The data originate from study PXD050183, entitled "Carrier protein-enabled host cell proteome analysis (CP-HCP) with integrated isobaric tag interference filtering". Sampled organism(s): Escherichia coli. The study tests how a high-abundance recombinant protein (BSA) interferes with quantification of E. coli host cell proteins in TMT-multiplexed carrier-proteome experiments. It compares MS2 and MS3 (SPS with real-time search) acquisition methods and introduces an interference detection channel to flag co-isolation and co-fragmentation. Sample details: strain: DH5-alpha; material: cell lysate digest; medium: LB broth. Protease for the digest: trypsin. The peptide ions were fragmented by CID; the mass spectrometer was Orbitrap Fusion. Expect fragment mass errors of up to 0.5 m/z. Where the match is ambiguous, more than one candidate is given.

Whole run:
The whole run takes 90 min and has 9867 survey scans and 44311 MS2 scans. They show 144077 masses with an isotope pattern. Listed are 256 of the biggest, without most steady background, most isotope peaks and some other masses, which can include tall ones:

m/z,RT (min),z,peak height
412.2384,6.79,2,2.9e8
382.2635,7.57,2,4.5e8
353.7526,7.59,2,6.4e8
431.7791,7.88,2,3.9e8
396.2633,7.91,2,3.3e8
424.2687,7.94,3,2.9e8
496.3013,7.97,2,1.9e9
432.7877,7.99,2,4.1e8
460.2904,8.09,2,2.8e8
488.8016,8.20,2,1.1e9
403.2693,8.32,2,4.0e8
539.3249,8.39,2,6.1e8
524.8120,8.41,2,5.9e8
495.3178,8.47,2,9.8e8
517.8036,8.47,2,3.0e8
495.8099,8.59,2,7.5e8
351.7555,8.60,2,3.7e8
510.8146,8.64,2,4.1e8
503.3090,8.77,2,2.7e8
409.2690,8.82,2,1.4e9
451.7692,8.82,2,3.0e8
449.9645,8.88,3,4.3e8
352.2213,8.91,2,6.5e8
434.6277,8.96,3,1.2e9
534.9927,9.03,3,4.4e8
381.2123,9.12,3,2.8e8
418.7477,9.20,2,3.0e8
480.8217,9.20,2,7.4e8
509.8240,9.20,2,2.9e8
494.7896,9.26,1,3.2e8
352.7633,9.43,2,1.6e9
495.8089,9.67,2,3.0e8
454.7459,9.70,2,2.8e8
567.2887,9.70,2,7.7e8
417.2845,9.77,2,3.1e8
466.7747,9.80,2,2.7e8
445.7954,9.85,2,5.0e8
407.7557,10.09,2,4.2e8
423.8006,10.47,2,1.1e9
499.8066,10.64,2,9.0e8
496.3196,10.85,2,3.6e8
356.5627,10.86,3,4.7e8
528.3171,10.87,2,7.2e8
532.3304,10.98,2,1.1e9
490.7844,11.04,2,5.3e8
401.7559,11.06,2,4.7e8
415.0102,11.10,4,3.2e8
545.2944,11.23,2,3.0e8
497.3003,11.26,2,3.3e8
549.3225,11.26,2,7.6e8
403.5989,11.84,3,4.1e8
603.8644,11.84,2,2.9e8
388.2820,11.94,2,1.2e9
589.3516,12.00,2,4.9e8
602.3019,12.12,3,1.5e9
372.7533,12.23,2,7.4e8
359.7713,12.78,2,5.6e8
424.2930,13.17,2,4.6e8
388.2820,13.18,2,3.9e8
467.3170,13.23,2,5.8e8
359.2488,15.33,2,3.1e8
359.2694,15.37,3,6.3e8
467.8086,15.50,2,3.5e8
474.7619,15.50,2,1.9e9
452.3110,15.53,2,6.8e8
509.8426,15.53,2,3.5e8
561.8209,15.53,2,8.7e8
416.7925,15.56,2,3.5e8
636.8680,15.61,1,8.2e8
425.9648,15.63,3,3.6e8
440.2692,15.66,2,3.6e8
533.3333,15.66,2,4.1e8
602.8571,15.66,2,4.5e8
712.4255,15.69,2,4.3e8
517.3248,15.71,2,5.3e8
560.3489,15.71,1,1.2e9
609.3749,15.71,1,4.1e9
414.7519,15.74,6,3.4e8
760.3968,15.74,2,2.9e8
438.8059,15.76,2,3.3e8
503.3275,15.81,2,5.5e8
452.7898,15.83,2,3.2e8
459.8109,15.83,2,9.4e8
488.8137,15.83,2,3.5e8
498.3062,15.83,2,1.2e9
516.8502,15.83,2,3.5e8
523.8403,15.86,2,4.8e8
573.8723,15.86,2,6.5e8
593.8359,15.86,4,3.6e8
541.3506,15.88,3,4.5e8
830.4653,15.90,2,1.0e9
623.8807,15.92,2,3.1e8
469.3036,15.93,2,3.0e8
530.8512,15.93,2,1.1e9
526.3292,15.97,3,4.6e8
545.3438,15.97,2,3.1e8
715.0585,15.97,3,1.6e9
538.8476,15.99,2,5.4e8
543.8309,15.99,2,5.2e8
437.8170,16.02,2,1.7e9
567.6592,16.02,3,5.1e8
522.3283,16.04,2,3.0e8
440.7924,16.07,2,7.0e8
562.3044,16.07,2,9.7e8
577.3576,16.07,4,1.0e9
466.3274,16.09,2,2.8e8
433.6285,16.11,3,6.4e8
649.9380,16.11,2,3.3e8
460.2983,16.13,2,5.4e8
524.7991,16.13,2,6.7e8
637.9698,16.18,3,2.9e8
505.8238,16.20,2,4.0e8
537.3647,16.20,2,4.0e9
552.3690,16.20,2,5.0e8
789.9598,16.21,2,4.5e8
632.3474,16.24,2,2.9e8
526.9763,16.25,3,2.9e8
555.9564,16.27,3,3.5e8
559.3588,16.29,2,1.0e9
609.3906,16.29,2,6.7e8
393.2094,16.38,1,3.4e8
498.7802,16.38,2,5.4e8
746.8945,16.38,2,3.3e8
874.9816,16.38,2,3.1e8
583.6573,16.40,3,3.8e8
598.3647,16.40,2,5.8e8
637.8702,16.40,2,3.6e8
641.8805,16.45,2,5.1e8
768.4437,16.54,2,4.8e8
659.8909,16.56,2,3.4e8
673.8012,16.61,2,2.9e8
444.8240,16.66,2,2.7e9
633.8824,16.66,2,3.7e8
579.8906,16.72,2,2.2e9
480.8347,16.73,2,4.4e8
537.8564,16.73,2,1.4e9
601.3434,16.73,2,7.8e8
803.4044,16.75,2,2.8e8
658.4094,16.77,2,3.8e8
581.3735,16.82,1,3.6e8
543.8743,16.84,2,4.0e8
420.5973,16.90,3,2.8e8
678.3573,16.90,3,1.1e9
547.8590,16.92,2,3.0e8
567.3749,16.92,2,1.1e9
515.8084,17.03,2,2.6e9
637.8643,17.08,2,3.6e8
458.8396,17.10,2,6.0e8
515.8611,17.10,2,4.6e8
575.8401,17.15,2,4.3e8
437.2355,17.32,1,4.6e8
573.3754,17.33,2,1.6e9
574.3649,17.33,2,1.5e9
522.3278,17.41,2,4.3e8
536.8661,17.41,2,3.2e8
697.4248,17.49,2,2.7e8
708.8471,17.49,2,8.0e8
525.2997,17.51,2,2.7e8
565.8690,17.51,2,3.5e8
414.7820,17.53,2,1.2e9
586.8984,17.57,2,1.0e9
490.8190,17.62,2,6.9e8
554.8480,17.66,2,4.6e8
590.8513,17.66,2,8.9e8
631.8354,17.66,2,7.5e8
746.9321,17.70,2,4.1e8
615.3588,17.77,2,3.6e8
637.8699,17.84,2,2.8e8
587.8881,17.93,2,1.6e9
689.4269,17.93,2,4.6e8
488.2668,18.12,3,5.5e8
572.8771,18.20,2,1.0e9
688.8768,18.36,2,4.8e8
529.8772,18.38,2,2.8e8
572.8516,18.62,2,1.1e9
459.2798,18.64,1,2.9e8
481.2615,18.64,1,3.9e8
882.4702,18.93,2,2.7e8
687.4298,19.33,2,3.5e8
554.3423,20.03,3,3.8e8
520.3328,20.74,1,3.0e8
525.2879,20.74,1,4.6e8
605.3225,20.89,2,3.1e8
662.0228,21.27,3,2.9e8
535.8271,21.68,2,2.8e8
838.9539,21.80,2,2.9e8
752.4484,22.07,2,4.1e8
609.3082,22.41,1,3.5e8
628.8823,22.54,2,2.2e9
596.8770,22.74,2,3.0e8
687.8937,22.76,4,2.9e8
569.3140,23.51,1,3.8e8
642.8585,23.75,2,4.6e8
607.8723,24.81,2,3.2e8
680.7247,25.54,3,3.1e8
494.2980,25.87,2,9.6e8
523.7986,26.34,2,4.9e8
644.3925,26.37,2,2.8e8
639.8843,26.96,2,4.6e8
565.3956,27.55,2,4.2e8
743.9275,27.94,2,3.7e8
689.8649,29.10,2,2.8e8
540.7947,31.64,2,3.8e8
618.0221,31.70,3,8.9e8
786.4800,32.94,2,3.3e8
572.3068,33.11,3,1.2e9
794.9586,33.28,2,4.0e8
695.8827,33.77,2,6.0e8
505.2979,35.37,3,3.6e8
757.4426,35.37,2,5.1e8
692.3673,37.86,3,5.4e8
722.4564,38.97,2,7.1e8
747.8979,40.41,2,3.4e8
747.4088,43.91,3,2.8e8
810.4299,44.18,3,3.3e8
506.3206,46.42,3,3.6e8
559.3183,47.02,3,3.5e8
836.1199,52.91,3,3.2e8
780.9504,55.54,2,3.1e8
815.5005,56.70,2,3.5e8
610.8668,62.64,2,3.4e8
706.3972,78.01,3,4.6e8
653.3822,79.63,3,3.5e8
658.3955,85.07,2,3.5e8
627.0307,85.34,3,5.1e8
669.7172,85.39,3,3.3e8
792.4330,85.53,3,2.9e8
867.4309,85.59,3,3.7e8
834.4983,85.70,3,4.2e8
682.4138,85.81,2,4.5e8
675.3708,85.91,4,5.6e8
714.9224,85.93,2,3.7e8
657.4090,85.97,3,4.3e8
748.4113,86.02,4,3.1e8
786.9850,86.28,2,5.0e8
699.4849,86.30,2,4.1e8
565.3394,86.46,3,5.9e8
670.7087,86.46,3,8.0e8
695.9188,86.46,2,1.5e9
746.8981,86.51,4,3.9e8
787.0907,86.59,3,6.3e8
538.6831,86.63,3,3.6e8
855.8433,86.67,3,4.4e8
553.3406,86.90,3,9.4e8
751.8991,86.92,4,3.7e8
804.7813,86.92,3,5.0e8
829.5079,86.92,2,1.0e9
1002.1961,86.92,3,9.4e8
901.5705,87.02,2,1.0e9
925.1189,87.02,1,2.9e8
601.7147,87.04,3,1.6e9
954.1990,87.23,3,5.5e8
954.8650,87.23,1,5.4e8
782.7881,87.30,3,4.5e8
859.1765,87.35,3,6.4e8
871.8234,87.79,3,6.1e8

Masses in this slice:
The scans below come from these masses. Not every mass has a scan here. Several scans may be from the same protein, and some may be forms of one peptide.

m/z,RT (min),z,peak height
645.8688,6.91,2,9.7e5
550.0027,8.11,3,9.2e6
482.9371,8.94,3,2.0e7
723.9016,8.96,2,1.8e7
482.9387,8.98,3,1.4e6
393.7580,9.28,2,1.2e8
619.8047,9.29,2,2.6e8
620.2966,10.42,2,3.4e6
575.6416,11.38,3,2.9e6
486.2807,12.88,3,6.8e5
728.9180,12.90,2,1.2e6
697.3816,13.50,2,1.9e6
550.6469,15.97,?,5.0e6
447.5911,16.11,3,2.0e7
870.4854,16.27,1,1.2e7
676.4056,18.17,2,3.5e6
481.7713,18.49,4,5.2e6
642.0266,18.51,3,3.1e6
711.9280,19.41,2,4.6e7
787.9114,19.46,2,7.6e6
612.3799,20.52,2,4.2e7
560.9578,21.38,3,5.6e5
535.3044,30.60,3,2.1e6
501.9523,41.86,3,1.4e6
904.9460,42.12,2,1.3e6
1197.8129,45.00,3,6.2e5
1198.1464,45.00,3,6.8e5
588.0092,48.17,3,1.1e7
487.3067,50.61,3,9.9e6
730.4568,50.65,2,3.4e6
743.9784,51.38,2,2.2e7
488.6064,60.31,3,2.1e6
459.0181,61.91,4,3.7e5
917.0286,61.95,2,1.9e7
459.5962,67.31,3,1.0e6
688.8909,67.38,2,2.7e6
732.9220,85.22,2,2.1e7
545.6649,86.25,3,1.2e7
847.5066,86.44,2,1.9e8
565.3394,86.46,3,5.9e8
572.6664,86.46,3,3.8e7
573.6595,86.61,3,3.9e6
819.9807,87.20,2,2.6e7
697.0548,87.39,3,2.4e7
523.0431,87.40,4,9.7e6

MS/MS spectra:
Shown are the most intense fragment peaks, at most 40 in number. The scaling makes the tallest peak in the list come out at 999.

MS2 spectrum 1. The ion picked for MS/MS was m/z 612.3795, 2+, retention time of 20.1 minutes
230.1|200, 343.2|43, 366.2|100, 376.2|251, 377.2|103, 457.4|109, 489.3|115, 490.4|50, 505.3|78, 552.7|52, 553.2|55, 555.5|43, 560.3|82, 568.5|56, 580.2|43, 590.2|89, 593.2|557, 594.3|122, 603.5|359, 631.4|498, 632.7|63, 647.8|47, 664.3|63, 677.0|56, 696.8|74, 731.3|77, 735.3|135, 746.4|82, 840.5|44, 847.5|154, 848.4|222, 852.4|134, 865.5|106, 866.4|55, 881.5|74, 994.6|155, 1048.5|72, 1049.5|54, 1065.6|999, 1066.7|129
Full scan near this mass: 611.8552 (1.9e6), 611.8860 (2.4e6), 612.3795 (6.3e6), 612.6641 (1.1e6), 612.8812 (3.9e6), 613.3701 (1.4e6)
Call: (tmt)-FTDAAIK(tmt), 99%
Assigned peaks:
  593.2 b3
  631.4 y4
  603.5 parent-H2O++
  376.2 y1
  848.4 b6
  847.5 y6
  735.3 b5
  594.3 b3 isotope
  489.3 y2
  377.2 b1
  560.3 y3
  746.4 y5
  664.3 b4
  490.4 y2 isotope

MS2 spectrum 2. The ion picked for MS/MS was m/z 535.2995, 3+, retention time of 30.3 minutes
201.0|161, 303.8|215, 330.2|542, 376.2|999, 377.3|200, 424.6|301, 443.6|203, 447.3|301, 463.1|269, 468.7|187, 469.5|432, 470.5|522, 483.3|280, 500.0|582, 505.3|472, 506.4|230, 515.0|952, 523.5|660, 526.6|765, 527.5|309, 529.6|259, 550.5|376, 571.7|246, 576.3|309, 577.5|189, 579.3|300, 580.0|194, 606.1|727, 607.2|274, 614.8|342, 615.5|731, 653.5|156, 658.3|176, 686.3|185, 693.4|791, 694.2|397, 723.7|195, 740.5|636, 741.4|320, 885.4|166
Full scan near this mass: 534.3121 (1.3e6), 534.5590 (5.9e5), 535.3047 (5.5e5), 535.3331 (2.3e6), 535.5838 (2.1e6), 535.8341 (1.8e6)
Call: AEAEQTLAALTEK(tmt), 99%
Assigned peaks:
  376.2 y1
  606.1 y3 or b12-H2O++
  500.0 b10++
  505.3 y2
  550.5 b11++
  614.8 b12++
  303.8 y3++
  443.6 b9++
  377.3 y1 isotope
  885.4 b9
  201.0 b2

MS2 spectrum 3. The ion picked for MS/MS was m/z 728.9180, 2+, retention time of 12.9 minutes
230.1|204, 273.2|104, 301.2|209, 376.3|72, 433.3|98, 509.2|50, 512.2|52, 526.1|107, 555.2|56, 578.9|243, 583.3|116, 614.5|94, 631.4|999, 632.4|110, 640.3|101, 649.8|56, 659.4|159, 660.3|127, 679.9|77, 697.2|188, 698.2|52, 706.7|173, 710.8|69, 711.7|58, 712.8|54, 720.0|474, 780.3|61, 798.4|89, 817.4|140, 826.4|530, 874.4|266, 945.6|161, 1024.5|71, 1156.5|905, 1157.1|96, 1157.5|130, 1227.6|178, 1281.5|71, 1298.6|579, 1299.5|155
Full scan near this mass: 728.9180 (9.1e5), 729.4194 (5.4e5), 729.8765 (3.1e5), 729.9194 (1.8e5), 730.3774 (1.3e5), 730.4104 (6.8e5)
Call: (tmt)-APNAGGEPTGK(tmt), 99%
Assigned peaks:
  631.4 y4
  1156.5 y10
  826.4 b7
  720.0 parent-H2O++
  874.4 y7
  578.9 y10++
  301.2 b1
  697.2 b6
  945.6 y8
  817.4 y6
  583.3 b4
  632.4 y4 isotope
  273.2 a1
  640.3 b5
  433.3 y2
  798.4 a7
  376.3 y1
  1024.5 b9
  555.2 a4
  698.2 b6 isotope
  512.2 b3

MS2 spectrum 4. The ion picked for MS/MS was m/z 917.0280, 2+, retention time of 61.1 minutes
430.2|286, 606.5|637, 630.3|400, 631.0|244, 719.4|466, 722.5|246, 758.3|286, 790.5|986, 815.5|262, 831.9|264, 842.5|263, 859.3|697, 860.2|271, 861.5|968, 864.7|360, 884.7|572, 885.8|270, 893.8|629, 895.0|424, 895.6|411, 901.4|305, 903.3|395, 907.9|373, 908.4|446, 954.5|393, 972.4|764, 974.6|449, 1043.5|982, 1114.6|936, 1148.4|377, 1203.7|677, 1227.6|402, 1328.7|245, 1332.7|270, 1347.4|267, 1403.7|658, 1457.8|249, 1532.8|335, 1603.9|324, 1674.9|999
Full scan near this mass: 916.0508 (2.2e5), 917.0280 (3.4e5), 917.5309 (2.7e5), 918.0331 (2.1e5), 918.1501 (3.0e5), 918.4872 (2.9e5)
Call: (tmt)-AEAEQTLAALTEK(tmt), 99%
Assigned peaks:
  790.5 y5
  1043.5 b8
  861.5 y6
  1114.6 b9
  972.4 b7
  859.3 b6
  1203.7 y9
  1403.7 y11
  719.4 y4
  974.6 y7
  908.4 parent-H2O++
  1227.6 b10
  630.3 b4
  954.5 b7-H2O
  1532.8 y12
  758.3 b5
  430.2 b2
  860.2 b6 isotope
  1332.7 y10
  842.5 b6-NH3
  1457.8 b12
  1328.7 b11

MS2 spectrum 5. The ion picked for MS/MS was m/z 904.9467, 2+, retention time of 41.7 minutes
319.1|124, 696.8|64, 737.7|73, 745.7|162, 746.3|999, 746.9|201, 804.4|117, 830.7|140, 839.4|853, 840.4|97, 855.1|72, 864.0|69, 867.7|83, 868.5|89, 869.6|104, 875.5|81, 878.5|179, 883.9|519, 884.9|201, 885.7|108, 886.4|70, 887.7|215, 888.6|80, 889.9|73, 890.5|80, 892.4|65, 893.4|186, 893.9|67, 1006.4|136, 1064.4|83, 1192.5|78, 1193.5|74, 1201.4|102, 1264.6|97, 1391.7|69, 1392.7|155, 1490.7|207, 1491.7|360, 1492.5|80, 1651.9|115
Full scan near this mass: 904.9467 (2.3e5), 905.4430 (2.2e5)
Call: (tmt)-SSEGGVFNNAAQVWN, 90%
Assigned peaks:
  746.3 b6
  1490.7 b13
  893.4 b7
  319.1 y2
  875.5 b7-H2O
  1192.5 b10
  1193.5 b10 isotope
  1391.7 b12

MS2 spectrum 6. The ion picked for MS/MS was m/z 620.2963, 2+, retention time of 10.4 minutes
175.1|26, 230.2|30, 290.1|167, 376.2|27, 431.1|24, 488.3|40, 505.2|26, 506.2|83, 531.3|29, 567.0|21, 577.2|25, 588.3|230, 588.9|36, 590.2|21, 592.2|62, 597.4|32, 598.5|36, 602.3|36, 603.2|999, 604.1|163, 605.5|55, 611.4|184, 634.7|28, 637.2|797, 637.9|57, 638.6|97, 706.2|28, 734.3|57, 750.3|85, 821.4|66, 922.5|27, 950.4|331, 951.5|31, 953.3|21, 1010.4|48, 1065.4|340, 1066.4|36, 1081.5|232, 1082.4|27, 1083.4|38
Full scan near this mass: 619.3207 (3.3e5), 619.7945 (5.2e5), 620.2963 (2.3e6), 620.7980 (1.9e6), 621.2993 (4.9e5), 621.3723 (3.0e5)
Call: (tmt)-GGSGN(deam)FAEDR, 99%
Assigned peaks:
  603.2 b5
  637.2 y5
  1065.4 b9
  950.4 b8
  611.4 parent-H2O++
  290.1 y2
  604.1 b5 isotope
  750.3 b6
  821.4 b7
  734.3 y6-H2O
  488.3 b4
  1066.4 b9 isotope
  951.5 b8 isotope
  922.5 a8
  175.1 y1
  431.1 b3
  953.3 y9

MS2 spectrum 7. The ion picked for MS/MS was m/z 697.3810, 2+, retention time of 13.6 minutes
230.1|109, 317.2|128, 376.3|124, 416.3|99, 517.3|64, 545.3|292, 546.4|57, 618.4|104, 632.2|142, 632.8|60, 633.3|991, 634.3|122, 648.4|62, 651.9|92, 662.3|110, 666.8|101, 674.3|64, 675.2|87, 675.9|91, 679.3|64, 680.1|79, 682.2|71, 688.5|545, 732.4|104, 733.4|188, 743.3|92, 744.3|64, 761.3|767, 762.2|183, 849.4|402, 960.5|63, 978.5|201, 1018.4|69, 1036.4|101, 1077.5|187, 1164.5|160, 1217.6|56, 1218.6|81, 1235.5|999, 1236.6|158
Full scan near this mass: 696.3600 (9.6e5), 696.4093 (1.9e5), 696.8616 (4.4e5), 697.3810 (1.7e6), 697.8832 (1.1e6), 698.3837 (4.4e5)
Call: (tmt)-SVESEPC(cam)K(tmt), 99%
Assigned peaks:
  633.3 y3
  761.3 b5
  688.5 parent-H2O++
  849.4 y5
  545.3 b3
  978.5 y6
  1077.5 y7
  762.2 b5 isotope
  632.2 b4
  317.2 b1
  376.3 y1
  634.3 y3 isotope
  416.3 b2
  743.3 b5-H2O
  1018.4 b7
  517.3 a3
  960.5 y6-H2O
  546.4 b3 isotope

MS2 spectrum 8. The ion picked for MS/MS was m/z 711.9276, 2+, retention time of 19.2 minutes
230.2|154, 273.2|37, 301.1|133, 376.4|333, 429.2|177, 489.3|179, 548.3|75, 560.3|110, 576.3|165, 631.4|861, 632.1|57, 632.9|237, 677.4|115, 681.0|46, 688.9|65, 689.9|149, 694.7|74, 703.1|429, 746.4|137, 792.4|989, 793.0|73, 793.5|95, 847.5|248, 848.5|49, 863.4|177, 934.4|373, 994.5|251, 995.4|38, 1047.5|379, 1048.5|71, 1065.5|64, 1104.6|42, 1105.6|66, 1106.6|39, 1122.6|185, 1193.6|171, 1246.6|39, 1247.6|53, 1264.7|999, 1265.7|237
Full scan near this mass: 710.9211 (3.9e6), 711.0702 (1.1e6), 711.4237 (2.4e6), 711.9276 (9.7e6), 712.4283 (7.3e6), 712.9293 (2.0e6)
Relative to scan 1, this peptide measures about 199.10 Da heavier. The peaks in common include scan 1's y1, y2, y3, y4, y5 and y6. Moved by the same mass: that scan's b1 to 576.3 (b3 here), b3 to 792.4 (b5 here), b4 to 863.4 (b6 here), b5 to 934.4 (b7 here), b6 to 1047.5 (b8 here).
Call: (tmt)-AQFTDAAIK(tmt), 99%
Assigned peaks:
  792.4 b5
  631.4 y4
  703.1 parent-H2O++
  1047.5 b8
  934.4 b7
  376.4 y1
  994.5 y7
  847.5 y6
  1122.6 y8
  489.3 y2
  429.2 b2
  863.4 b6
  576.3 b3
  746.4 y5
  301.1 b1
  677.4 b4
  560.3 y3
  548.3 a3
  1048.5 b8 isotope
  1105.6 y8-NH3
  848.5 y6 isotope
  1104.6 y8-H2O
  1106.6 y8-NH3 isotope
  995.4 y7 isotope
  273.2 a1

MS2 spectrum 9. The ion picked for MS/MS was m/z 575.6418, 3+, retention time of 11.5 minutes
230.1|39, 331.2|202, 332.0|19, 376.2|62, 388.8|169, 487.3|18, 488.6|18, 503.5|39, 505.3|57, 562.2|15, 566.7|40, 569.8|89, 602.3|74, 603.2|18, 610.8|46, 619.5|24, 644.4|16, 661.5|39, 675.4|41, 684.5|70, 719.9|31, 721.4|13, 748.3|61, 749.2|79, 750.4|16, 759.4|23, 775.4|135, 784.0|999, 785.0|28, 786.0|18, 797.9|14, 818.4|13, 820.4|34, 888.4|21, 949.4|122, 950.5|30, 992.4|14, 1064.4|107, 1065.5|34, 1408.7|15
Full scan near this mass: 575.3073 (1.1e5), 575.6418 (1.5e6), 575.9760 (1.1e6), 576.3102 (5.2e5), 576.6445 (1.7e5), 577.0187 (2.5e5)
Call: (tmt)-GGSGNFAEDREK(tmt), 99%
Assigned peaks:
  331.2 y3++
  388.8 y4++
  949.4 b8
  1064.4 b9
  569.8 parent-H2O+++
  602.3 b5
  376.2 y1
  505.3 y2
  675.4 b11++
  661.5 y3
  820.4 b7
  1065.5 b9 isotope
  719.9 y11++
  950.5 b8 isotope
  619.5 y8++
  759.4 y4-NH3
  888.4 y5-NH3
  603.2 b5 isotope

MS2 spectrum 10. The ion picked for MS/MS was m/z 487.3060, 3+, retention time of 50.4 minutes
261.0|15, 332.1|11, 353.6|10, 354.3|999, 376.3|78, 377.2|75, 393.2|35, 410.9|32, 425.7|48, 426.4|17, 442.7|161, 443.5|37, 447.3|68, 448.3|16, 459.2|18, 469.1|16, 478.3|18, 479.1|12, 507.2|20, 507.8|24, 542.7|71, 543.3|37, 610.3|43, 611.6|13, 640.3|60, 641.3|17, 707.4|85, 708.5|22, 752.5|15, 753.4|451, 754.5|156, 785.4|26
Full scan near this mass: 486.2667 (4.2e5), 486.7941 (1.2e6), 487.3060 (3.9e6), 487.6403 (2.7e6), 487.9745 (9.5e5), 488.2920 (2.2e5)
Call: (tmt)-ELPALPYAK(tmt), 99%
Assigned peaks:
  354.3 y4++
  753.4 b5
  754.5 b5 isotope
  707.4 y4
  376.3 y1
  447.3 y2
  640.3 b4
  425.7 b6++
  610.3 y3
  410.9 y5++
  708.5 y4 isotope
  641.3 b4 isotope
  448.3 y2 isotope

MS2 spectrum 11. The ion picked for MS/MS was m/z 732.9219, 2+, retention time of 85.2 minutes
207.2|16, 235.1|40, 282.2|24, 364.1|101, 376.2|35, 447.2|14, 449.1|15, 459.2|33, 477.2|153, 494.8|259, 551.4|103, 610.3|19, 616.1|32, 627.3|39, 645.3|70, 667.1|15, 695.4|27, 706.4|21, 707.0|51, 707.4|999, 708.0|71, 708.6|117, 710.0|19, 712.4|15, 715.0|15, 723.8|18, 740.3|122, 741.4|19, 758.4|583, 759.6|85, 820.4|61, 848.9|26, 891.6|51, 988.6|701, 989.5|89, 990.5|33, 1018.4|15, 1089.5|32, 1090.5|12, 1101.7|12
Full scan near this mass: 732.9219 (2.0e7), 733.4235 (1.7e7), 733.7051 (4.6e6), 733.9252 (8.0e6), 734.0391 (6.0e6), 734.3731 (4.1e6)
Against scan 10, this peptide measures about 4.93 Da heavier. Recurring here: scan 10's y1, y3 and y4. Moved by the same mass: scan 10's b4 to 645.3 (b6 here), b5 to 758.4 (b7 here).
Call: SFELPALPYAK(tmt), 99%
Assigned peaks:
  707.4 y4
  988.6 y7
  758.4 b7
  494.8 y7++
  477.2 b4
  740.3 b7-H2O
  551.4 y8++
  364.1 b3
  989.5 y7 isotope
  759.6 b7 isotope
  645.3 b6
  820.4 y5
  891.6 y6
  235.1 b2
  627.3 b6-H2O
  376.2 y1
  459.2 b4-H2O
  1089.5 b10
  616.1 y9++
  610.3 y3
  1090.5 b10 isotope

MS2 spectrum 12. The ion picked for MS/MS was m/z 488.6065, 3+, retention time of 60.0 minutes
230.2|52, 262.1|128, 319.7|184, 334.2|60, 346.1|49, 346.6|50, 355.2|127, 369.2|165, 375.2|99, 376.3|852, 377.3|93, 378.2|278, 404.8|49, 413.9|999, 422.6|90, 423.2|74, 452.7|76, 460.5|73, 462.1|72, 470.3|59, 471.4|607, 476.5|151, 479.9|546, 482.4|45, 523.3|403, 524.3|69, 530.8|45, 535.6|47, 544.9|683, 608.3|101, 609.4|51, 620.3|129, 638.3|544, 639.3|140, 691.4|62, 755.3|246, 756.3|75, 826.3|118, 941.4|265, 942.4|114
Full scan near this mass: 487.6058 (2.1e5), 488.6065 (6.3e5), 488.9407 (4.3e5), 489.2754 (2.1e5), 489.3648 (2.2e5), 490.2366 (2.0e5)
Call: (tmt)-SFGSFADFK(tmt), 99%
Assigned peaks:
  413.9 b6++
  376.3 y1
  544.9 b8++
  471.4 b7++
  638.3 y3
  523.3 y2
  378.2 b5++
  941.4 b7
  755.3 b5
  319.7 y3++
  369.2 b5-H2O++
  639.3 y3 isotope
  620.3 y3-H2O
  262.1 y2++
  355.2 y4++
  826.3 b6
  942.4 b7 isotope
  608.3 b4
  377.3 y1 isotope
  756.3 b5 isotope
  462.1 b7-H2O++
  524.3 y2 isotope
  691.4 y4-H2O
  609.4 b4 isotope
  404.8 b6-H2O++

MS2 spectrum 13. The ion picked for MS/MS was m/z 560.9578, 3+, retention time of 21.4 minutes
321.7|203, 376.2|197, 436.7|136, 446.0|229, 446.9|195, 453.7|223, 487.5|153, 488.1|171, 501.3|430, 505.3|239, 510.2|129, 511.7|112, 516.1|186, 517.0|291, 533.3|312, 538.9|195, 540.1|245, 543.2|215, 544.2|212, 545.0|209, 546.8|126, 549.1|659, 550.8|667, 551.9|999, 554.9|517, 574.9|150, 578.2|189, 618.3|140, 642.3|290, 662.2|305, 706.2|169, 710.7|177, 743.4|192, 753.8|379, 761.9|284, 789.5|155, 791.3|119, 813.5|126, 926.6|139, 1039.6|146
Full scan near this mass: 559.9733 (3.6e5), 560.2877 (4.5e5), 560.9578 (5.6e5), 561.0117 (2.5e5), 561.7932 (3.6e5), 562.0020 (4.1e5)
Call: (tmt)-ITPTFTEESDGVR, 90%
Assigned peaks:
  554.9 parent-H2O+++
  501.3 b7-H2O++
  753.8 b12++
  533.3 y5
  662.2 y6
  642.3 b4
  446.0 b6++ or y4
  516.1 y5-NH3
  789.5 b5
  574.9 b8++
  618.3 b9++
  436.7 b6-H2O++
  510.2 b7++
  791.3 y7

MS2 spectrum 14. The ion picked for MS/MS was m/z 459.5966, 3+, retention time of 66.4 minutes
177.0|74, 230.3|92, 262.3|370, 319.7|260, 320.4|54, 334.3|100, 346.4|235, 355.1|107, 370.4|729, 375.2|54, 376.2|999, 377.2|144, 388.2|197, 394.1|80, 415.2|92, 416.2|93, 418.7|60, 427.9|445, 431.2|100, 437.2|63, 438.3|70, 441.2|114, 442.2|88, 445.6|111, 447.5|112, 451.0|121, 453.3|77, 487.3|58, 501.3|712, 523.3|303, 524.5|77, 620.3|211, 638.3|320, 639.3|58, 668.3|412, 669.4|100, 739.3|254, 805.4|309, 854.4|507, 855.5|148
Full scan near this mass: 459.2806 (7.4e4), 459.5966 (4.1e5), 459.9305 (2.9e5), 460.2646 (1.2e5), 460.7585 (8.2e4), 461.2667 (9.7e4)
Relative to scan 12, this peptide measures about 87.03 Da lighter. Recurring here: scan 12's y1, y2, y2++, y3, y3++ and y4++. Shifted by that mass, divided by the ion's charge: scan 12's b5 to 668.3 (b4 here), b6 to 739.3 (b5 here), b6++ to 370.4 (b5++ here), b7 to 854.4 (b6 here), b7++ to 427.9 (b6++ here).
Call: (tmt)-FGSFADFK(tmt), 99%
Assigned peaks:
  376.2 y1
  370.4 b5++
  854.4 b6
  427.9 b6++
  668.3 b4
  262.3 y2++
  638.3 y3
  523.3 y2
  319.7 y3++
  739.3 b5
  346.4 y4-H2O++
  620.3 y3-H2O
  855.5 b6 isotope
  355.1 y4++
  669.4 b4 isotope
  416.2 b2-H2O
  524.5 y2 isotope
  418.7 b6-H2O++
  639.3 y3 isotope

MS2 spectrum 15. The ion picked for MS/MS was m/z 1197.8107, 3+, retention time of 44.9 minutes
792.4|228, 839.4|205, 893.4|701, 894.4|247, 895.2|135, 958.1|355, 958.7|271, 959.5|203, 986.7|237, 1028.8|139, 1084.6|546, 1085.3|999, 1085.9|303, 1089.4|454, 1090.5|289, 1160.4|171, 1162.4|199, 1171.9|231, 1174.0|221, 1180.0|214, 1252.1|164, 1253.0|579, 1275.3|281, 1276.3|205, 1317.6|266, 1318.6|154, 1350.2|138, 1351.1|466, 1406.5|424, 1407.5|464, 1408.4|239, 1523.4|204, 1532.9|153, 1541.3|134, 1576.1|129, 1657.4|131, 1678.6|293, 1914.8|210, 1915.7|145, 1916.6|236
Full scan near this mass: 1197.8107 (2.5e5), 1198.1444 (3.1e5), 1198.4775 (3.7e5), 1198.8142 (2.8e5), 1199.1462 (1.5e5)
Call: (tmt)-C(cam)SADETPVC(cam)C(cam)C(cam)MDVGTIMDNSDC(cam)TASYSR, 90%
Assigned peaks:
  893.4 b6
  1084.6 b17-H2O++
  1407.5 y12 isotope
  1089.4 b8
  1406.5 y12
  958.1 b14++
  1090.5 b8 isotope
  1275.3 y11
  894.4 b6 isotope
  986.7 b15++
  1171.9 y20++
  792.4 b5
  1914.8 b14
  1276.3 y11 isotope
  839.4 y15++
  1160.4 y10
  1252.1 y21++
  1915.7 b14 isotope
  1350.2 y23++

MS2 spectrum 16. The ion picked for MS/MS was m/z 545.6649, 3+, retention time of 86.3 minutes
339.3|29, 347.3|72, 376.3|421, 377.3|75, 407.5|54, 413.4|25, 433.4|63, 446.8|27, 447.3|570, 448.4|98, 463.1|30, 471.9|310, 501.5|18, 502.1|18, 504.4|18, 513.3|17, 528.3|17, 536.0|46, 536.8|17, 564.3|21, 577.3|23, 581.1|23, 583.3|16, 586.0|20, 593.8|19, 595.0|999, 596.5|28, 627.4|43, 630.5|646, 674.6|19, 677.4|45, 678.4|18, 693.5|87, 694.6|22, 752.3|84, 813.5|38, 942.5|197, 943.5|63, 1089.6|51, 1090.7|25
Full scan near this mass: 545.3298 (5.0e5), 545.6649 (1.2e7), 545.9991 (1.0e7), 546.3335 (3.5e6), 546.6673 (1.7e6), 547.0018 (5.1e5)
Call: (tmt)-ALVNWEFVAK(tmt), 99%
Assigned peaks:
  595.0 b8++
  630.5 b9++
  447.3 y2
  376.3 y1
  471.9 b6++
  942.5 b6
  448.4 y2 isotope
  693.5 y4
  377.3 y1 isotope
  347.3 y4++
  943.5 b6 isotope
  1089.6 b7
  627.4 b4
  813.5 b5
  1090.7 b7 isotope
  694.6 y4 isotope
  513.3 b3

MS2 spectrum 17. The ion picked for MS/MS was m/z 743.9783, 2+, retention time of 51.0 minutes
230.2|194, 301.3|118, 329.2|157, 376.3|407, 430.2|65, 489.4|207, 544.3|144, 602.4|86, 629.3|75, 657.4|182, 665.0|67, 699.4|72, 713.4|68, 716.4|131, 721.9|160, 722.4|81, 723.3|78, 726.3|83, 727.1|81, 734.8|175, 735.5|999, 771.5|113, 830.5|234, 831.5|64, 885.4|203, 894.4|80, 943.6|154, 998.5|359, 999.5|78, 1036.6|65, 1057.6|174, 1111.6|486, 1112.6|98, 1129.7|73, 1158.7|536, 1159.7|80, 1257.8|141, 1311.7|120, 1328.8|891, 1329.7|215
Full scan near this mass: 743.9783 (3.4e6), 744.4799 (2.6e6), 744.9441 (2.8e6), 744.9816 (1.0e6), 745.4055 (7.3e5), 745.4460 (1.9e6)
Call: (tmt)-VTNLNNLIK(tmt), 99%
Assigned peaks:
  1158.7 y8
  1111.6 b8
  376.3 y1
  998.5 b7
  830.5 y5
  489.4 y2
  885.4 b6
  657.4 b4
  734.8 parent-H2O++
  1057.6 y7
  329.2 b1
  943.6 y6
  544.3 b3
  716.4 y4
  301.3 a1
  771.5 b5
  1112.6 b8 isotope
  602.4 y3
  1159.7 y8 isotope
  999.5 b7 isotope
  629.3 a4
  699.4 y4-NH3
  430.2 b2
  831.5 y5 isotope

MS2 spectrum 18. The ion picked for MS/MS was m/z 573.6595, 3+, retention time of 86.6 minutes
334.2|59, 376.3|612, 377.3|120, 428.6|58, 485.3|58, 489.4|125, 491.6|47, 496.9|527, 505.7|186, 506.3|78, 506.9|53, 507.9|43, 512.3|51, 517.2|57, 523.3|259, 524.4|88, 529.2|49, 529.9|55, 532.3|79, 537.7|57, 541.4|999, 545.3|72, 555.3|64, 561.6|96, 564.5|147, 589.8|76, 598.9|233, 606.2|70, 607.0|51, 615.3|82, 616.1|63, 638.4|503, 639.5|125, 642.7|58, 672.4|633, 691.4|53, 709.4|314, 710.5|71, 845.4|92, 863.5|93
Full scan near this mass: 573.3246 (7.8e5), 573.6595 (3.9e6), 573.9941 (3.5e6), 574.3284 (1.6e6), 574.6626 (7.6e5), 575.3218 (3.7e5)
Against scan 12, this peptide measures about 255.16 Da heavier. The peaks in common include scan 12's y1, y2 and y3. Moved by the same mass, divided by the ion's charge: that scan's b4 to 863.5 (b7 here), b5++ to 505.7 (b8++ here), b6++ to 541.4 (b9++ here), b7++ to 598.9 (b10++ here), b8++ to 672.4 (b11++ here).
Call: (tmt)-IAASFGSFADFK(tmt), 99%
Assigned peaks:
  541.4 b9++
  672.4 b11++
  376.3 y1
  496.9 b8-H2O++
  638.4 y3
  709.4 y4
  523.3 y2
  598.9 b10++
  505.7 b8++
  639.5 y3 isotope
  377.3 y1 isotope
  863.5 b7
  845.4 b7-H2O
  524.4 y2 isotope
  532.3 b9-H2O++
  589.8 b10-H2O++
  710.5 y4 isotope
  485.3 b3

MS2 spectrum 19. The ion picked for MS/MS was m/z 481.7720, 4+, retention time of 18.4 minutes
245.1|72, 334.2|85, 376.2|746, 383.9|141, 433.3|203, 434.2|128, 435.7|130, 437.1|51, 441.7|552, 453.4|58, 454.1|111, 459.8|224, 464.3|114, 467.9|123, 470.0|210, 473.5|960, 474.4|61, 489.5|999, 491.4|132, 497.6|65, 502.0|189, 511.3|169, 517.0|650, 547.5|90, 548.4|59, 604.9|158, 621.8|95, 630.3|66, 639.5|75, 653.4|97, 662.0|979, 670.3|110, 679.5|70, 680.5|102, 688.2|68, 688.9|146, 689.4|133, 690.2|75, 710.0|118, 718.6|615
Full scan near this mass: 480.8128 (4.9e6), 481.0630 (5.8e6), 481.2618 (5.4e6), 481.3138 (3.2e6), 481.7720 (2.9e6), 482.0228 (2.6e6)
Call: HHQTYVTNLNNLIK(tmt), 99%
Assigned peaks:
  489.5 y2
  662.0 b11++
  376.2 y1
  517.0 b13+++
  718.6 b12++
  441.7 b11+++
  604.9 b10++
  383.9 b6++
  491.4 b8++
  334.2 b5++
  245.1 y2++

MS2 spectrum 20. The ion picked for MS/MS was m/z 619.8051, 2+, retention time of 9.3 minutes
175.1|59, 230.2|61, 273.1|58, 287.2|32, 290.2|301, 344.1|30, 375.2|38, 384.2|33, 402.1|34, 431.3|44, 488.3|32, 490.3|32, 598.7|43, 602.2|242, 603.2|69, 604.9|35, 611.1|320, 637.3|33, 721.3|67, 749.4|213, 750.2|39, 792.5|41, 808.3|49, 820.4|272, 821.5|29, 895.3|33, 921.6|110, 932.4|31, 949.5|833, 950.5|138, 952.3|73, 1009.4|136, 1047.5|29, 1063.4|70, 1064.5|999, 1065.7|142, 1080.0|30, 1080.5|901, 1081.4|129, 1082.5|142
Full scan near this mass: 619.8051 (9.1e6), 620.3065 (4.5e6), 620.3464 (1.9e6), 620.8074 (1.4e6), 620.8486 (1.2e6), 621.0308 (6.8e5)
Against scan 6, this peptide measures about 0.98 Da lighter. The peaks in common include scan 6's b3, b4, y1, y2 and y5.
Call: (tmt)-GGSGNFAEDR, 99%
Assigned peaks:
  1064.5 b9
  949.5 b8
  611.1 parent-H2O++
  290.2 y2
  820.4 b7
  602.2 b5
  749.4 b6
  950.5 b8 isotope
  952.3 y9
  603.2 b5 isotope
  721.3 a6
  175.1 y1
  273.1 y2-NH3
  808.3 y7
  431.3 b3
  792.5 a7
  750.2 b6 isotope
  402.1 y3-NH3
  637.3 y5
  895.3 y8
  488.3 b4
  490.3 y4
  287.2 b1
  932.4 b8-NH3
  344.1 b2
  821.5 b7 isotope
  1047.5 b9-NH3

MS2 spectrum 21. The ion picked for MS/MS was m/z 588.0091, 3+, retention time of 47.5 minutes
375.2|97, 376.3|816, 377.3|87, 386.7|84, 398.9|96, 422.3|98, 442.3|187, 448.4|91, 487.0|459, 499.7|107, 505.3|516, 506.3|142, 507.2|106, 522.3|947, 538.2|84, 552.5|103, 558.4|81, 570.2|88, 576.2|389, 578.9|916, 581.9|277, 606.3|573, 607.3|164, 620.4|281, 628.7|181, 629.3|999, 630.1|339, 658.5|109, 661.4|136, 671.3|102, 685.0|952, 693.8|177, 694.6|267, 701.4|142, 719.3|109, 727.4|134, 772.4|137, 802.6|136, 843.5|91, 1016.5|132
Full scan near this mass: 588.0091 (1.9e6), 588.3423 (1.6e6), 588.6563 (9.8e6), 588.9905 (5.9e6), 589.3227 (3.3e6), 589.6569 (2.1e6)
Against scan 2, the neutral mass is about 158.13 Da heavier. Shared peaks include that scan's y1 and y2. Moved by the same mass, divided by the ion's charge: scan 2's b9++ to 522.3 (b8++ here), b10++ to 578.9 (b9++ here), b11++ to 629.3 (b10++ here).
Call: (tmt)-EAEQTLAALTEK(tmt), 90%
Assigned peaks:
  629.3 b10++
  685.0 b11-H2O++
  522.3 b8++
  578.9 b9++
  376.3 y1
  606.3 y3
  505.3 y2
  487.0 b7++
  620.4 b10-H2O++
  442.3 b6-H2O++
  607.3 y3 isotope
  506.3 y2 isotope
  701.4 y4-H2O
  772.4 y5-H2O
  719.3 y4
  377.3 y1 isotope
  538.2 y8++

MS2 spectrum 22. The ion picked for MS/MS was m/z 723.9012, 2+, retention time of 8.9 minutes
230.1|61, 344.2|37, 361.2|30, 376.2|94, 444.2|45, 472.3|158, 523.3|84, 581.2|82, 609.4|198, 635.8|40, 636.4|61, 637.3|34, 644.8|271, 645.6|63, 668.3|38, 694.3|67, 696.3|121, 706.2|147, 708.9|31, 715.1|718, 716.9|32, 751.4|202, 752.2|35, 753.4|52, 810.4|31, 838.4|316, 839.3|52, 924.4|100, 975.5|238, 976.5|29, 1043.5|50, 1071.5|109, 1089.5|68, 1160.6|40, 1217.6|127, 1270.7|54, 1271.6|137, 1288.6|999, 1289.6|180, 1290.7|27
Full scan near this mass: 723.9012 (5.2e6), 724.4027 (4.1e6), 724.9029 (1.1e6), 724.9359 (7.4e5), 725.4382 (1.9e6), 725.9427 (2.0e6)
Call: (tmt)-GGQHSGGNFK(tmt), 99%
Assigned peaks:
  715.1 parent-H2O++
  838.4 y6
  975.5 y7
  751.4 y5
  609.4 b4
  472.3 b3
  696.3 b5
  1071.5 b9
  924.4 b8
  376.2 y1
  523.3 y2
  581.2 y9++ or a4
  694.3 y4
  753.4 b6
  839.3 y6 isotope
  1043.5 a9
  444.2 a3
  1160.6 y9
  668.3 a5
  344.2 b2
  810.4 b7
  976.5 y7 isotope

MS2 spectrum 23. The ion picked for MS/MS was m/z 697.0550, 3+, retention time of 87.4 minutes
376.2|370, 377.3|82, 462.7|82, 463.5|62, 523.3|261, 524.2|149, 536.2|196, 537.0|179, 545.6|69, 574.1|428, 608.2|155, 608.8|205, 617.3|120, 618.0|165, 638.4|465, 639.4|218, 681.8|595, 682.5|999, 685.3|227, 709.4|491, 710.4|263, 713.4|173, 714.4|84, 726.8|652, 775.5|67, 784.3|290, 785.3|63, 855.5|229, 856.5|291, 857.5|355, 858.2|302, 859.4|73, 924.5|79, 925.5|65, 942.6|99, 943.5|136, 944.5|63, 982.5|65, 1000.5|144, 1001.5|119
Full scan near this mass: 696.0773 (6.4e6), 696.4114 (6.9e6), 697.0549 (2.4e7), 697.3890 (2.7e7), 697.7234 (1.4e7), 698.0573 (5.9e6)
Relative to scan 18, this peptide measures about 370.19 Da heavier. Recurring here: that scan's y1, y2, y3 and y4. Shifted by that mass, divided by the ion's charge: scan 18's b3 to 855.5 (b7 here), b9++ to 726.8 (b13++ here), b11++ to 857.5 (b15++ here).
Call: (tmt)-VAEAIAASFGSFADFK(tmt), 99%
Assigned peaks:
  726.8 b13++
  681.8 b12-H2O++
  709.4 y4
  638.4 y3
  574.1 b10++ or y8++
  376.2 y1
  857.5 b15++
  856.5 y5
  710.4 y4 isotope
  523.3 y2
  855.5 b7
  639.4 y3 isotope
  536.2 b9-H2O++
  713.4 b5
  618.0 y9++
  1000.5 y7
  943.5 y6
  617.3 b11++
  942.6 b8
  714.4 b5 isotope
  377.3 y1 isotope
  924.5 b8-H2O
  545.6 b9++
  982.5 y7-H2O
  944.5 y6 isotope

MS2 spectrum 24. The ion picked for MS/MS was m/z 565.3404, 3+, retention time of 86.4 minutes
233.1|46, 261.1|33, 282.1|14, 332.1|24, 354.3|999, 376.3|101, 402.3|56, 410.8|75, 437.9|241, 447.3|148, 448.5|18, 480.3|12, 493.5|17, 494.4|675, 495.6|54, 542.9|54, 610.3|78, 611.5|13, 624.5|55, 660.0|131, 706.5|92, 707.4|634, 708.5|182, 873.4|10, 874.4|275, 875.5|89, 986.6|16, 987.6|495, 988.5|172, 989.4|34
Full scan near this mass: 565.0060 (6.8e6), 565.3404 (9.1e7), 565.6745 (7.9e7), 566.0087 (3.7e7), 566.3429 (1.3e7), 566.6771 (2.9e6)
Against scan 11, the neutral mass is about 229.17 Da heavier. Shared peaks include scan 11's y1, y3 and y4. Shifted by that mass: that scan's b4 to 706.5, b6 to 874.4, b7 to 987.6.
Call: (tmt)-SFELPALPYAK(tmt), 99%
Assigned peaks:
  354.3 y4++
  494.4 b7++
  707.4 y4
  987.6 b7
  874.4 b6
  437.9 b6++
  708.5 y4 isotope
  988.5 b7 isotope
  447.3 y2
  660.0 b10++
  376.3 y1
  706.5 b4
  875.5 b6 isotope
  610.3 y3
  410.8 y5++
  624.5 b9++
  448.5 y2 isotope
  611.5 y3 isotope

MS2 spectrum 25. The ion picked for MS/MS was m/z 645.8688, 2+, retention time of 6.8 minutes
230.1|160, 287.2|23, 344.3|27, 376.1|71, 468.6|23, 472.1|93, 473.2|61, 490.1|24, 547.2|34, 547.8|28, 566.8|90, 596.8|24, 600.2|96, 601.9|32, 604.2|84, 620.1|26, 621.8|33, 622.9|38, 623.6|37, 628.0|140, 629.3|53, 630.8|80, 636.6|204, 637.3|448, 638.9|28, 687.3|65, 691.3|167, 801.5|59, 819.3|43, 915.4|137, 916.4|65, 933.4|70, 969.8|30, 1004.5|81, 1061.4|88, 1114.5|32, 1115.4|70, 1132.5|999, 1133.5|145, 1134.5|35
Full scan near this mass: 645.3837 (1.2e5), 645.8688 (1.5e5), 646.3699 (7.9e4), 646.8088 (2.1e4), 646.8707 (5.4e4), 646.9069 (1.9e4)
Call: (tmt)-GGQQSGGNK(tmt), 99%
Assigned peaks:
  636.6 parent-H2O++
  691.3 y5
  915.4 b8
  600.2 b4
  472.1 b3
  604.2 y4
  1004.5 y8
  376.1 y1
  916.4 b8 isotope
  687.3 b5
  819.3 y6
  547.2 y3
  344.3 b2
  490.1 y2
  287.2 b1

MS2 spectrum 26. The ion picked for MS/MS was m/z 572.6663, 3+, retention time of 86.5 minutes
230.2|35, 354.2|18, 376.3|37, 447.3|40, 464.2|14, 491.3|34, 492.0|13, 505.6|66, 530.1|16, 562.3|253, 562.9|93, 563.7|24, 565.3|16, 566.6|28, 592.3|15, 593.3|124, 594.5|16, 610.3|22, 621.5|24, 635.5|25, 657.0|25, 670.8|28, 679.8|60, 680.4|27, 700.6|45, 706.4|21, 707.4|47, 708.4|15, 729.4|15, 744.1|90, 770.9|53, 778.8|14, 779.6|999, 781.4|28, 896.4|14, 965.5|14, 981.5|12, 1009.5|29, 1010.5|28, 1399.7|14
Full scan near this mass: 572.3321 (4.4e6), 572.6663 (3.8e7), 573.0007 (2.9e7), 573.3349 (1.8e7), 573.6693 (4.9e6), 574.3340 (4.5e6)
Call: unidentified

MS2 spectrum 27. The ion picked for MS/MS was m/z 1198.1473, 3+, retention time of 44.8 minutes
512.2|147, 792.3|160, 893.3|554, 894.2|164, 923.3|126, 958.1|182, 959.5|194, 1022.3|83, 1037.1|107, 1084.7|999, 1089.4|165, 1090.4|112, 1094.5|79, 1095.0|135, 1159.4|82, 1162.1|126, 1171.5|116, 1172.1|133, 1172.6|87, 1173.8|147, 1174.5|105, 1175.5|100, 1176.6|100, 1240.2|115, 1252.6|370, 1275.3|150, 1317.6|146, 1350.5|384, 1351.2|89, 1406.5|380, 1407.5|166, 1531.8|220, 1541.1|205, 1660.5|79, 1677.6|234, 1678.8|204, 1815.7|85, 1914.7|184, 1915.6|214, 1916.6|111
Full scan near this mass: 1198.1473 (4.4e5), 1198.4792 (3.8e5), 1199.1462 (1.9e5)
Call: (tmt)-C(cam)SADETPVC(cam)C(cam)C(cam)MDVGTIMDN(deam)SDC(cam)TASYSR, 45%; else (tmt)-C(cam)SADETPVC(cam)C(cam)C(cam)MDVGTIMDNSDC(cam)TASYSR at M+1, 40%
Assigned peaks (first sequence):
  1084.7 b17-H2O++
  893.3 b6
  1350.5 y23++
  1252.6 y21++
  1915.6 b14 isotope
  1541.1 b25++
  959.5 y8
  1914.7 b14
  958.1 b14++
  1407.5 y12
  1089.4 b8
  894.2 b6 isotope
  792.3 b5
  512.2 y4
  1317.6 b21++
  1090.4 b8 isotope
  1037.1 b16++
  1815.7 b13
  1159.4 b18++
  1660.5 y15-H2O

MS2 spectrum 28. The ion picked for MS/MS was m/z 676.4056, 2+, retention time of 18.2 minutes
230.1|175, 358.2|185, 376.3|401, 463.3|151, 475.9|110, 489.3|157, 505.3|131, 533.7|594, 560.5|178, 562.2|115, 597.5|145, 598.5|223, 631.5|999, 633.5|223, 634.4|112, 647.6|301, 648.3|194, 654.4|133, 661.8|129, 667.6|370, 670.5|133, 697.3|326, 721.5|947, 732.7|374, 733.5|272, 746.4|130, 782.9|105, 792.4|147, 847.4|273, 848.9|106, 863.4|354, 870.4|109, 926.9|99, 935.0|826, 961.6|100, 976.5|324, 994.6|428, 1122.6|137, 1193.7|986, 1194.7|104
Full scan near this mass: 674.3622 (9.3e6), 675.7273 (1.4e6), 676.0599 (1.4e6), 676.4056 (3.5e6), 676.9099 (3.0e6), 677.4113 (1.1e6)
Relative to scan 8, the neutral mass is about 71.04 Da lighter. Recurring here: scan 8's y1, y2, y3, y4, y5, y6 and y7. Moved by the same mass: that scan's b2 to 358.2 (b1 here), b3 to 505.3 (b2 here), b5 to 721.5 (b4 here), b6 to 792.4 (b5 here), b7 to 863.4 (b6 here).
Call: (tmt)-QFTDAAIK(tmt), 99%
Assigned peaks:
  631.5 y4
  721.5 b4
  994.6 y7
  376.3 y1
  667.6 parent-H2O++
  863.4 b6
  976.5 b7
  847.4 y6
  358.2 b1
  560.5 y3
  489.3 y2
  792.4 b5
  505.3 b2
  746.4 y5

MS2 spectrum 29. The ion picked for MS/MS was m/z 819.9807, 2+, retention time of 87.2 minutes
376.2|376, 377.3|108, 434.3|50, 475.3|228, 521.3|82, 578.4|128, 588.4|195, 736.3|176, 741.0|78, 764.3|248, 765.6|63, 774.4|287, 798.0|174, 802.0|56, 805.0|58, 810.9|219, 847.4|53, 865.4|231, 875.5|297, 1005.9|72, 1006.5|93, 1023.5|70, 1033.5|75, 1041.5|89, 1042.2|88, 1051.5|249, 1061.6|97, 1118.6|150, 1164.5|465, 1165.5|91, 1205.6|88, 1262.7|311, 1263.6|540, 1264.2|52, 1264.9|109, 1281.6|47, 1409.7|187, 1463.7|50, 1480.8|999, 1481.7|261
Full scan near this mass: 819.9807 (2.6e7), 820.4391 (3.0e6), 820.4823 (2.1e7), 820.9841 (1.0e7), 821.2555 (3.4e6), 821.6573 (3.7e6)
Call: (tmt)-FGSGWTWLVK(tmt), 99%
Assigned peaks:
  1263.6 b9
  1164.5 b8
  376.2 y1
  1262.7 y9
  875.5 y5
  774.4 y4
  1051.5 b7
  764.3 b5
  865.4 b6
  475.3 y2
  810.9 parent-H2O++
  588.4 y3
  736.3 a5
  1118.6 y7
  578.4 b4
  1061.6 y6
  1165.5 b8 isotope
  1205.6 y8
  521.3 b3
  1033.5 b7-H2O
  1023.5 a7
  847.4 b6-H2O
  434.3 b2

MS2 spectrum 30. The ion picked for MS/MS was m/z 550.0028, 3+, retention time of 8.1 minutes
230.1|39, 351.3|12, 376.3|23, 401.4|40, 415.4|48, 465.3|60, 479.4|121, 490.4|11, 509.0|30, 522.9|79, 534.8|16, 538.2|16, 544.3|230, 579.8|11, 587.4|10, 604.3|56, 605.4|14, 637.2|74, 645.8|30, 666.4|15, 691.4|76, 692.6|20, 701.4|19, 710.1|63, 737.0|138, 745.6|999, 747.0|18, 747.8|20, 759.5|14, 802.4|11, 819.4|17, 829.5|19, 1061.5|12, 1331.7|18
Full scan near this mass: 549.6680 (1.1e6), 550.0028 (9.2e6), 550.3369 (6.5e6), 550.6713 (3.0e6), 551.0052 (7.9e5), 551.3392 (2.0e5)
Relative to scan 25, the neutral mass is about 357.26 Da heavier. The peaks in common include scan 25's y1, y4, y5 and y6. Moved by the same mass: scan 25's b2 to 701.4 (b3 here), b3 to 829.5 (b4 here).
Call: (tmt)-K(tmt)GGQQSGGNK(tmt), 99%
Assigned peaks:
  544.3 parent-H2O+++
  479.4 b5++
  691.4 y5
  637.2 b9++
  465.3 y7-H2O++
  604.3 y4
  415.4 b4++
  376.3 y1
  692.6 y5 isotope
  701.4 b3
  829.5 b4
  819.4 y6
  605.4 y4 isotope
  1061.5 y9
  587.4 b1

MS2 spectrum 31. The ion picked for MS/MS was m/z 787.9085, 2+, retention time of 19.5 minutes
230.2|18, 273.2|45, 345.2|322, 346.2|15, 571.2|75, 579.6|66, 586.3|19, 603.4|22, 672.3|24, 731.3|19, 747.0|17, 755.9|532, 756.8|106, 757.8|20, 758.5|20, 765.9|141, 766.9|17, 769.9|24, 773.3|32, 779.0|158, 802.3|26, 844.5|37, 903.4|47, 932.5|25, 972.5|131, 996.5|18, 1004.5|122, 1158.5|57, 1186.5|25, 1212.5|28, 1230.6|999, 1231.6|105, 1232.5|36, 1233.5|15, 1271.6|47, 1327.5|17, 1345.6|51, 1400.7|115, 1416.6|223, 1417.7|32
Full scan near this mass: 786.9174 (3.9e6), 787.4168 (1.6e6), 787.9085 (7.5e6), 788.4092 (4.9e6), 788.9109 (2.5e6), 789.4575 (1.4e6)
Call: (tmt)-DPETTAQWIER, 99%
Assigned peaks:
  1230.6 y10
  345.2 b1
  779.0 parent-H2O++
  972.5 b7
  1004.5 y8
  1400.7 b10
  1231.6 y10 isotope
  571.2 b3
  1158.5 b8
  903.4 y7
  1271.6 b9
  844.5 b6
  773.3 b5
  1212.5 y10-H2O
  802.3 y6
  672.3 b4
  603.4 y4
  586.3 y4-NH3
  731.3 y5

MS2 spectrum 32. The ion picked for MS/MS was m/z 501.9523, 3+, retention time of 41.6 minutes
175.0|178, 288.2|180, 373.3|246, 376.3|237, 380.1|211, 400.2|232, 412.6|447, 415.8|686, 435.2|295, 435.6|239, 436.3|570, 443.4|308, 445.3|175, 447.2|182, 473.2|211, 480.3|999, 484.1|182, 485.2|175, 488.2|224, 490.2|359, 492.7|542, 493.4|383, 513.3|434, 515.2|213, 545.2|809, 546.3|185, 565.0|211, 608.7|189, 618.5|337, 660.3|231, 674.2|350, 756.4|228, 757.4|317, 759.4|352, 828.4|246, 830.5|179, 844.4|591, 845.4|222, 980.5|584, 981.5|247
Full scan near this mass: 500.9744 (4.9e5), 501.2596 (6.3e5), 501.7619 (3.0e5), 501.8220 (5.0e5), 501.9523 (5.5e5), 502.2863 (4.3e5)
Call: (tmt)-LATPFAEGEALR, 99%
Assigned peaks:
  480.3 b7++
  545.2 y5
  415.8 b6++
  759.4 b5
  674.2 y6
  373.3 y7++
  488.2 y4
  515.2 b3
  608.7 b10++
  546.3 y5 isotope
  447.2 y8++
  288.2 y2
  830.5 b6
  175.0 y1

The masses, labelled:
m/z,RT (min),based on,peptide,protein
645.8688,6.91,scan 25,(tmt)-GGQQSGGNK(tmt),yciG
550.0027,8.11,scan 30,(tmt)-K(tmt)GGQQSGGNK(tmt),yciG
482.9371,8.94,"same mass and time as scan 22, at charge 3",(tmt)-GGQHSGGNFK(tmt),yciG (or a close relative)
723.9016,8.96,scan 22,(tmt)-GGQHSGGNFK(tmt),yciG (or a close relative)
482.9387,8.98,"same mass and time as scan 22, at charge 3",(tmt)-GGQHSGGNFK(tmt),yciG (or a close relative)
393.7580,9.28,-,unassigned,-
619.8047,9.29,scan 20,(tmt)-GGSGNFAEDR,yciG (or a close relative)
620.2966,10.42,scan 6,(tmt)-GGSGN(deam)FAEDR,yciG (or a close relative)
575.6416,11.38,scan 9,(tmt)-GGSGNFAEDREK(tmt),yciG
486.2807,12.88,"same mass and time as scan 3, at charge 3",(tmt)-APNAGGEPTGK(tmt),sodB
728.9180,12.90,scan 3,(tmt)-APNAGGEPTGK(tmt),sodB
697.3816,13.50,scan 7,(tmt)-SVESEPC(cam)K(tmt),yfcZ
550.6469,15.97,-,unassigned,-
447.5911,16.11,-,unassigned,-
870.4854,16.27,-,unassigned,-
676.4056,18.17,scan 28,(tmt)-QFTDAAIK(tmt),sodB
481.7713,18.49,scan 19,HHQTYVTNLNNLIK(tmt),sodB
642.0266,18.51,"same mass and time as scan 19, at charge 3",HHQTYVTNLNNLIK(tmt),sodB
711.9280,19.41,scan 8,(tmt)-AQFTDAAIK(tmt),sodB
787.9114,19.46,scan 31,(tmt)-DPETTAQWIER,ybiB
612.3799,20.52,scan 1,(tmt)-FTDAAIK(tmt),sodB
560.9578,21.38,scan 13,(tmt)-ITPTFTEESDGVR,yfcZ
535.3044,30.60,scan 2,AEAEQTLAALTEK(tmt),yfcZ
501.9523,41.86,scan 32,(tmt)-LATPFAEGEALR,ybiB
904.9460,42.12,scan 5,(tmt)-SSEGGVFNNAAQVWN,sodB
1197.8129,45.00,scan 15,(tmt)-C(cam)SADETPVC(cam)C(cam)C(cam)MDVGTIMDNSDC(cam)TASYSR,yfcZ
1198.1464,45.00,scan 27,(tmt)-C(cam)SADETPVC(cam)C(cam)C(cam)MDVGTIMDN(deam)SDC(cam)TASYSR (uncertain),yfcZ
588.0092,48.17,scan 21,(tmt)-EAEQTLAALTEK(tmt),yfcZ
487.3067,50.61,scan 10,(tmt)-ELPALPYAK(tmt),sodB
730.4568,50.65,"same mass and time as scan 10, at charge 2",(tmt)-ELPALPYAK(tmt),sodB
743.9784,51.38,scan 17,(tmt)-VTNLNNLIK(tmt),sodB
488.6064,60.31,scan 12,(tmt)-SFGSFADFK(tmt),sodB
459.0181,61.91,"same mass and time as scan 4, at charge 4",(tmt)-AEAEQTLAALTEK(tmt),yfcZ
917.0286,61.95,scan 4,(tmt)-AEAEQTLAALTEK(tmt),yfcZ
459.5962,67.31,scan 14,(tmt)-FGSFADFK(tmt),sodB
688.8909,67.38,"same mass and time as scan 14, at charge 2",(tmt)-FGSFADFK(tmt),sodB
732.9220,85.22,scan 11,SFELPALPYAK(tmt),sodB
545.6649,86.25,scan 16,(tmt)-ALVNWEFVAK(tmt),sodB
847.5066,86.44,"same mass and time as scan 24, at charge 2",(tmt)-SFELPALPYAK(tmt),sodB
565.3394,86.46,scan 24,(tmt)-SFELPALPYAK(tmt),sodB
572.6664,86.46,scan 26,unassigned,-
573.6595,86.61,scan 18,(tmt)-IAASFGSFADFK(tmt),sodB
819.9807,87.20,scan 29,(tmt)-FGSGWTWLVK(tmt),sodB
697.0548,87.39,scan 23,(tmt)-VAEAIAASFGSFADFK(tmt),sodB
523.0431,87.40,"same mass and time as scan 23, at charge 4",(tmt)-VAEAIAASFGSFADFK(tmt),sodB

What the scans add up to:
- Scans 1, 3, 5, 8, 10, 11, 12, 14, 16, 17, 18, 19, 23, 24, 28 and 29: 15 peptides of Superoxide dismutase [Fe] (sodB, P0AGD5). These scans cover residues 2-12, 31-44, 59-73, 82-117, 119-128 and 180-189 of its 193 residues.
- Scans 2, 4, 7, 13, 15, 21 and 27: 5 peptides of UPF0381 protein YfcZ (yfcZ, P0AD33). These scans cover residues 4-32, 38-50 and 53-73 of its 94 residues.
- Scans 6, 9, 20, 22, 25 and 30: 5 peptides of Uncharacterized protein YciG (yciG, P21361). These scans cover residues 6-17, 25-34 and 46-55 of its 59 residues. 2 of the peptides could also come from a close relative.
- Scans 31 and 32: 2 peptides of Uncharacterized protein YbiB (ybiB, P30177). These scans cover residues 187-198 and 270-280 of its 320 residues.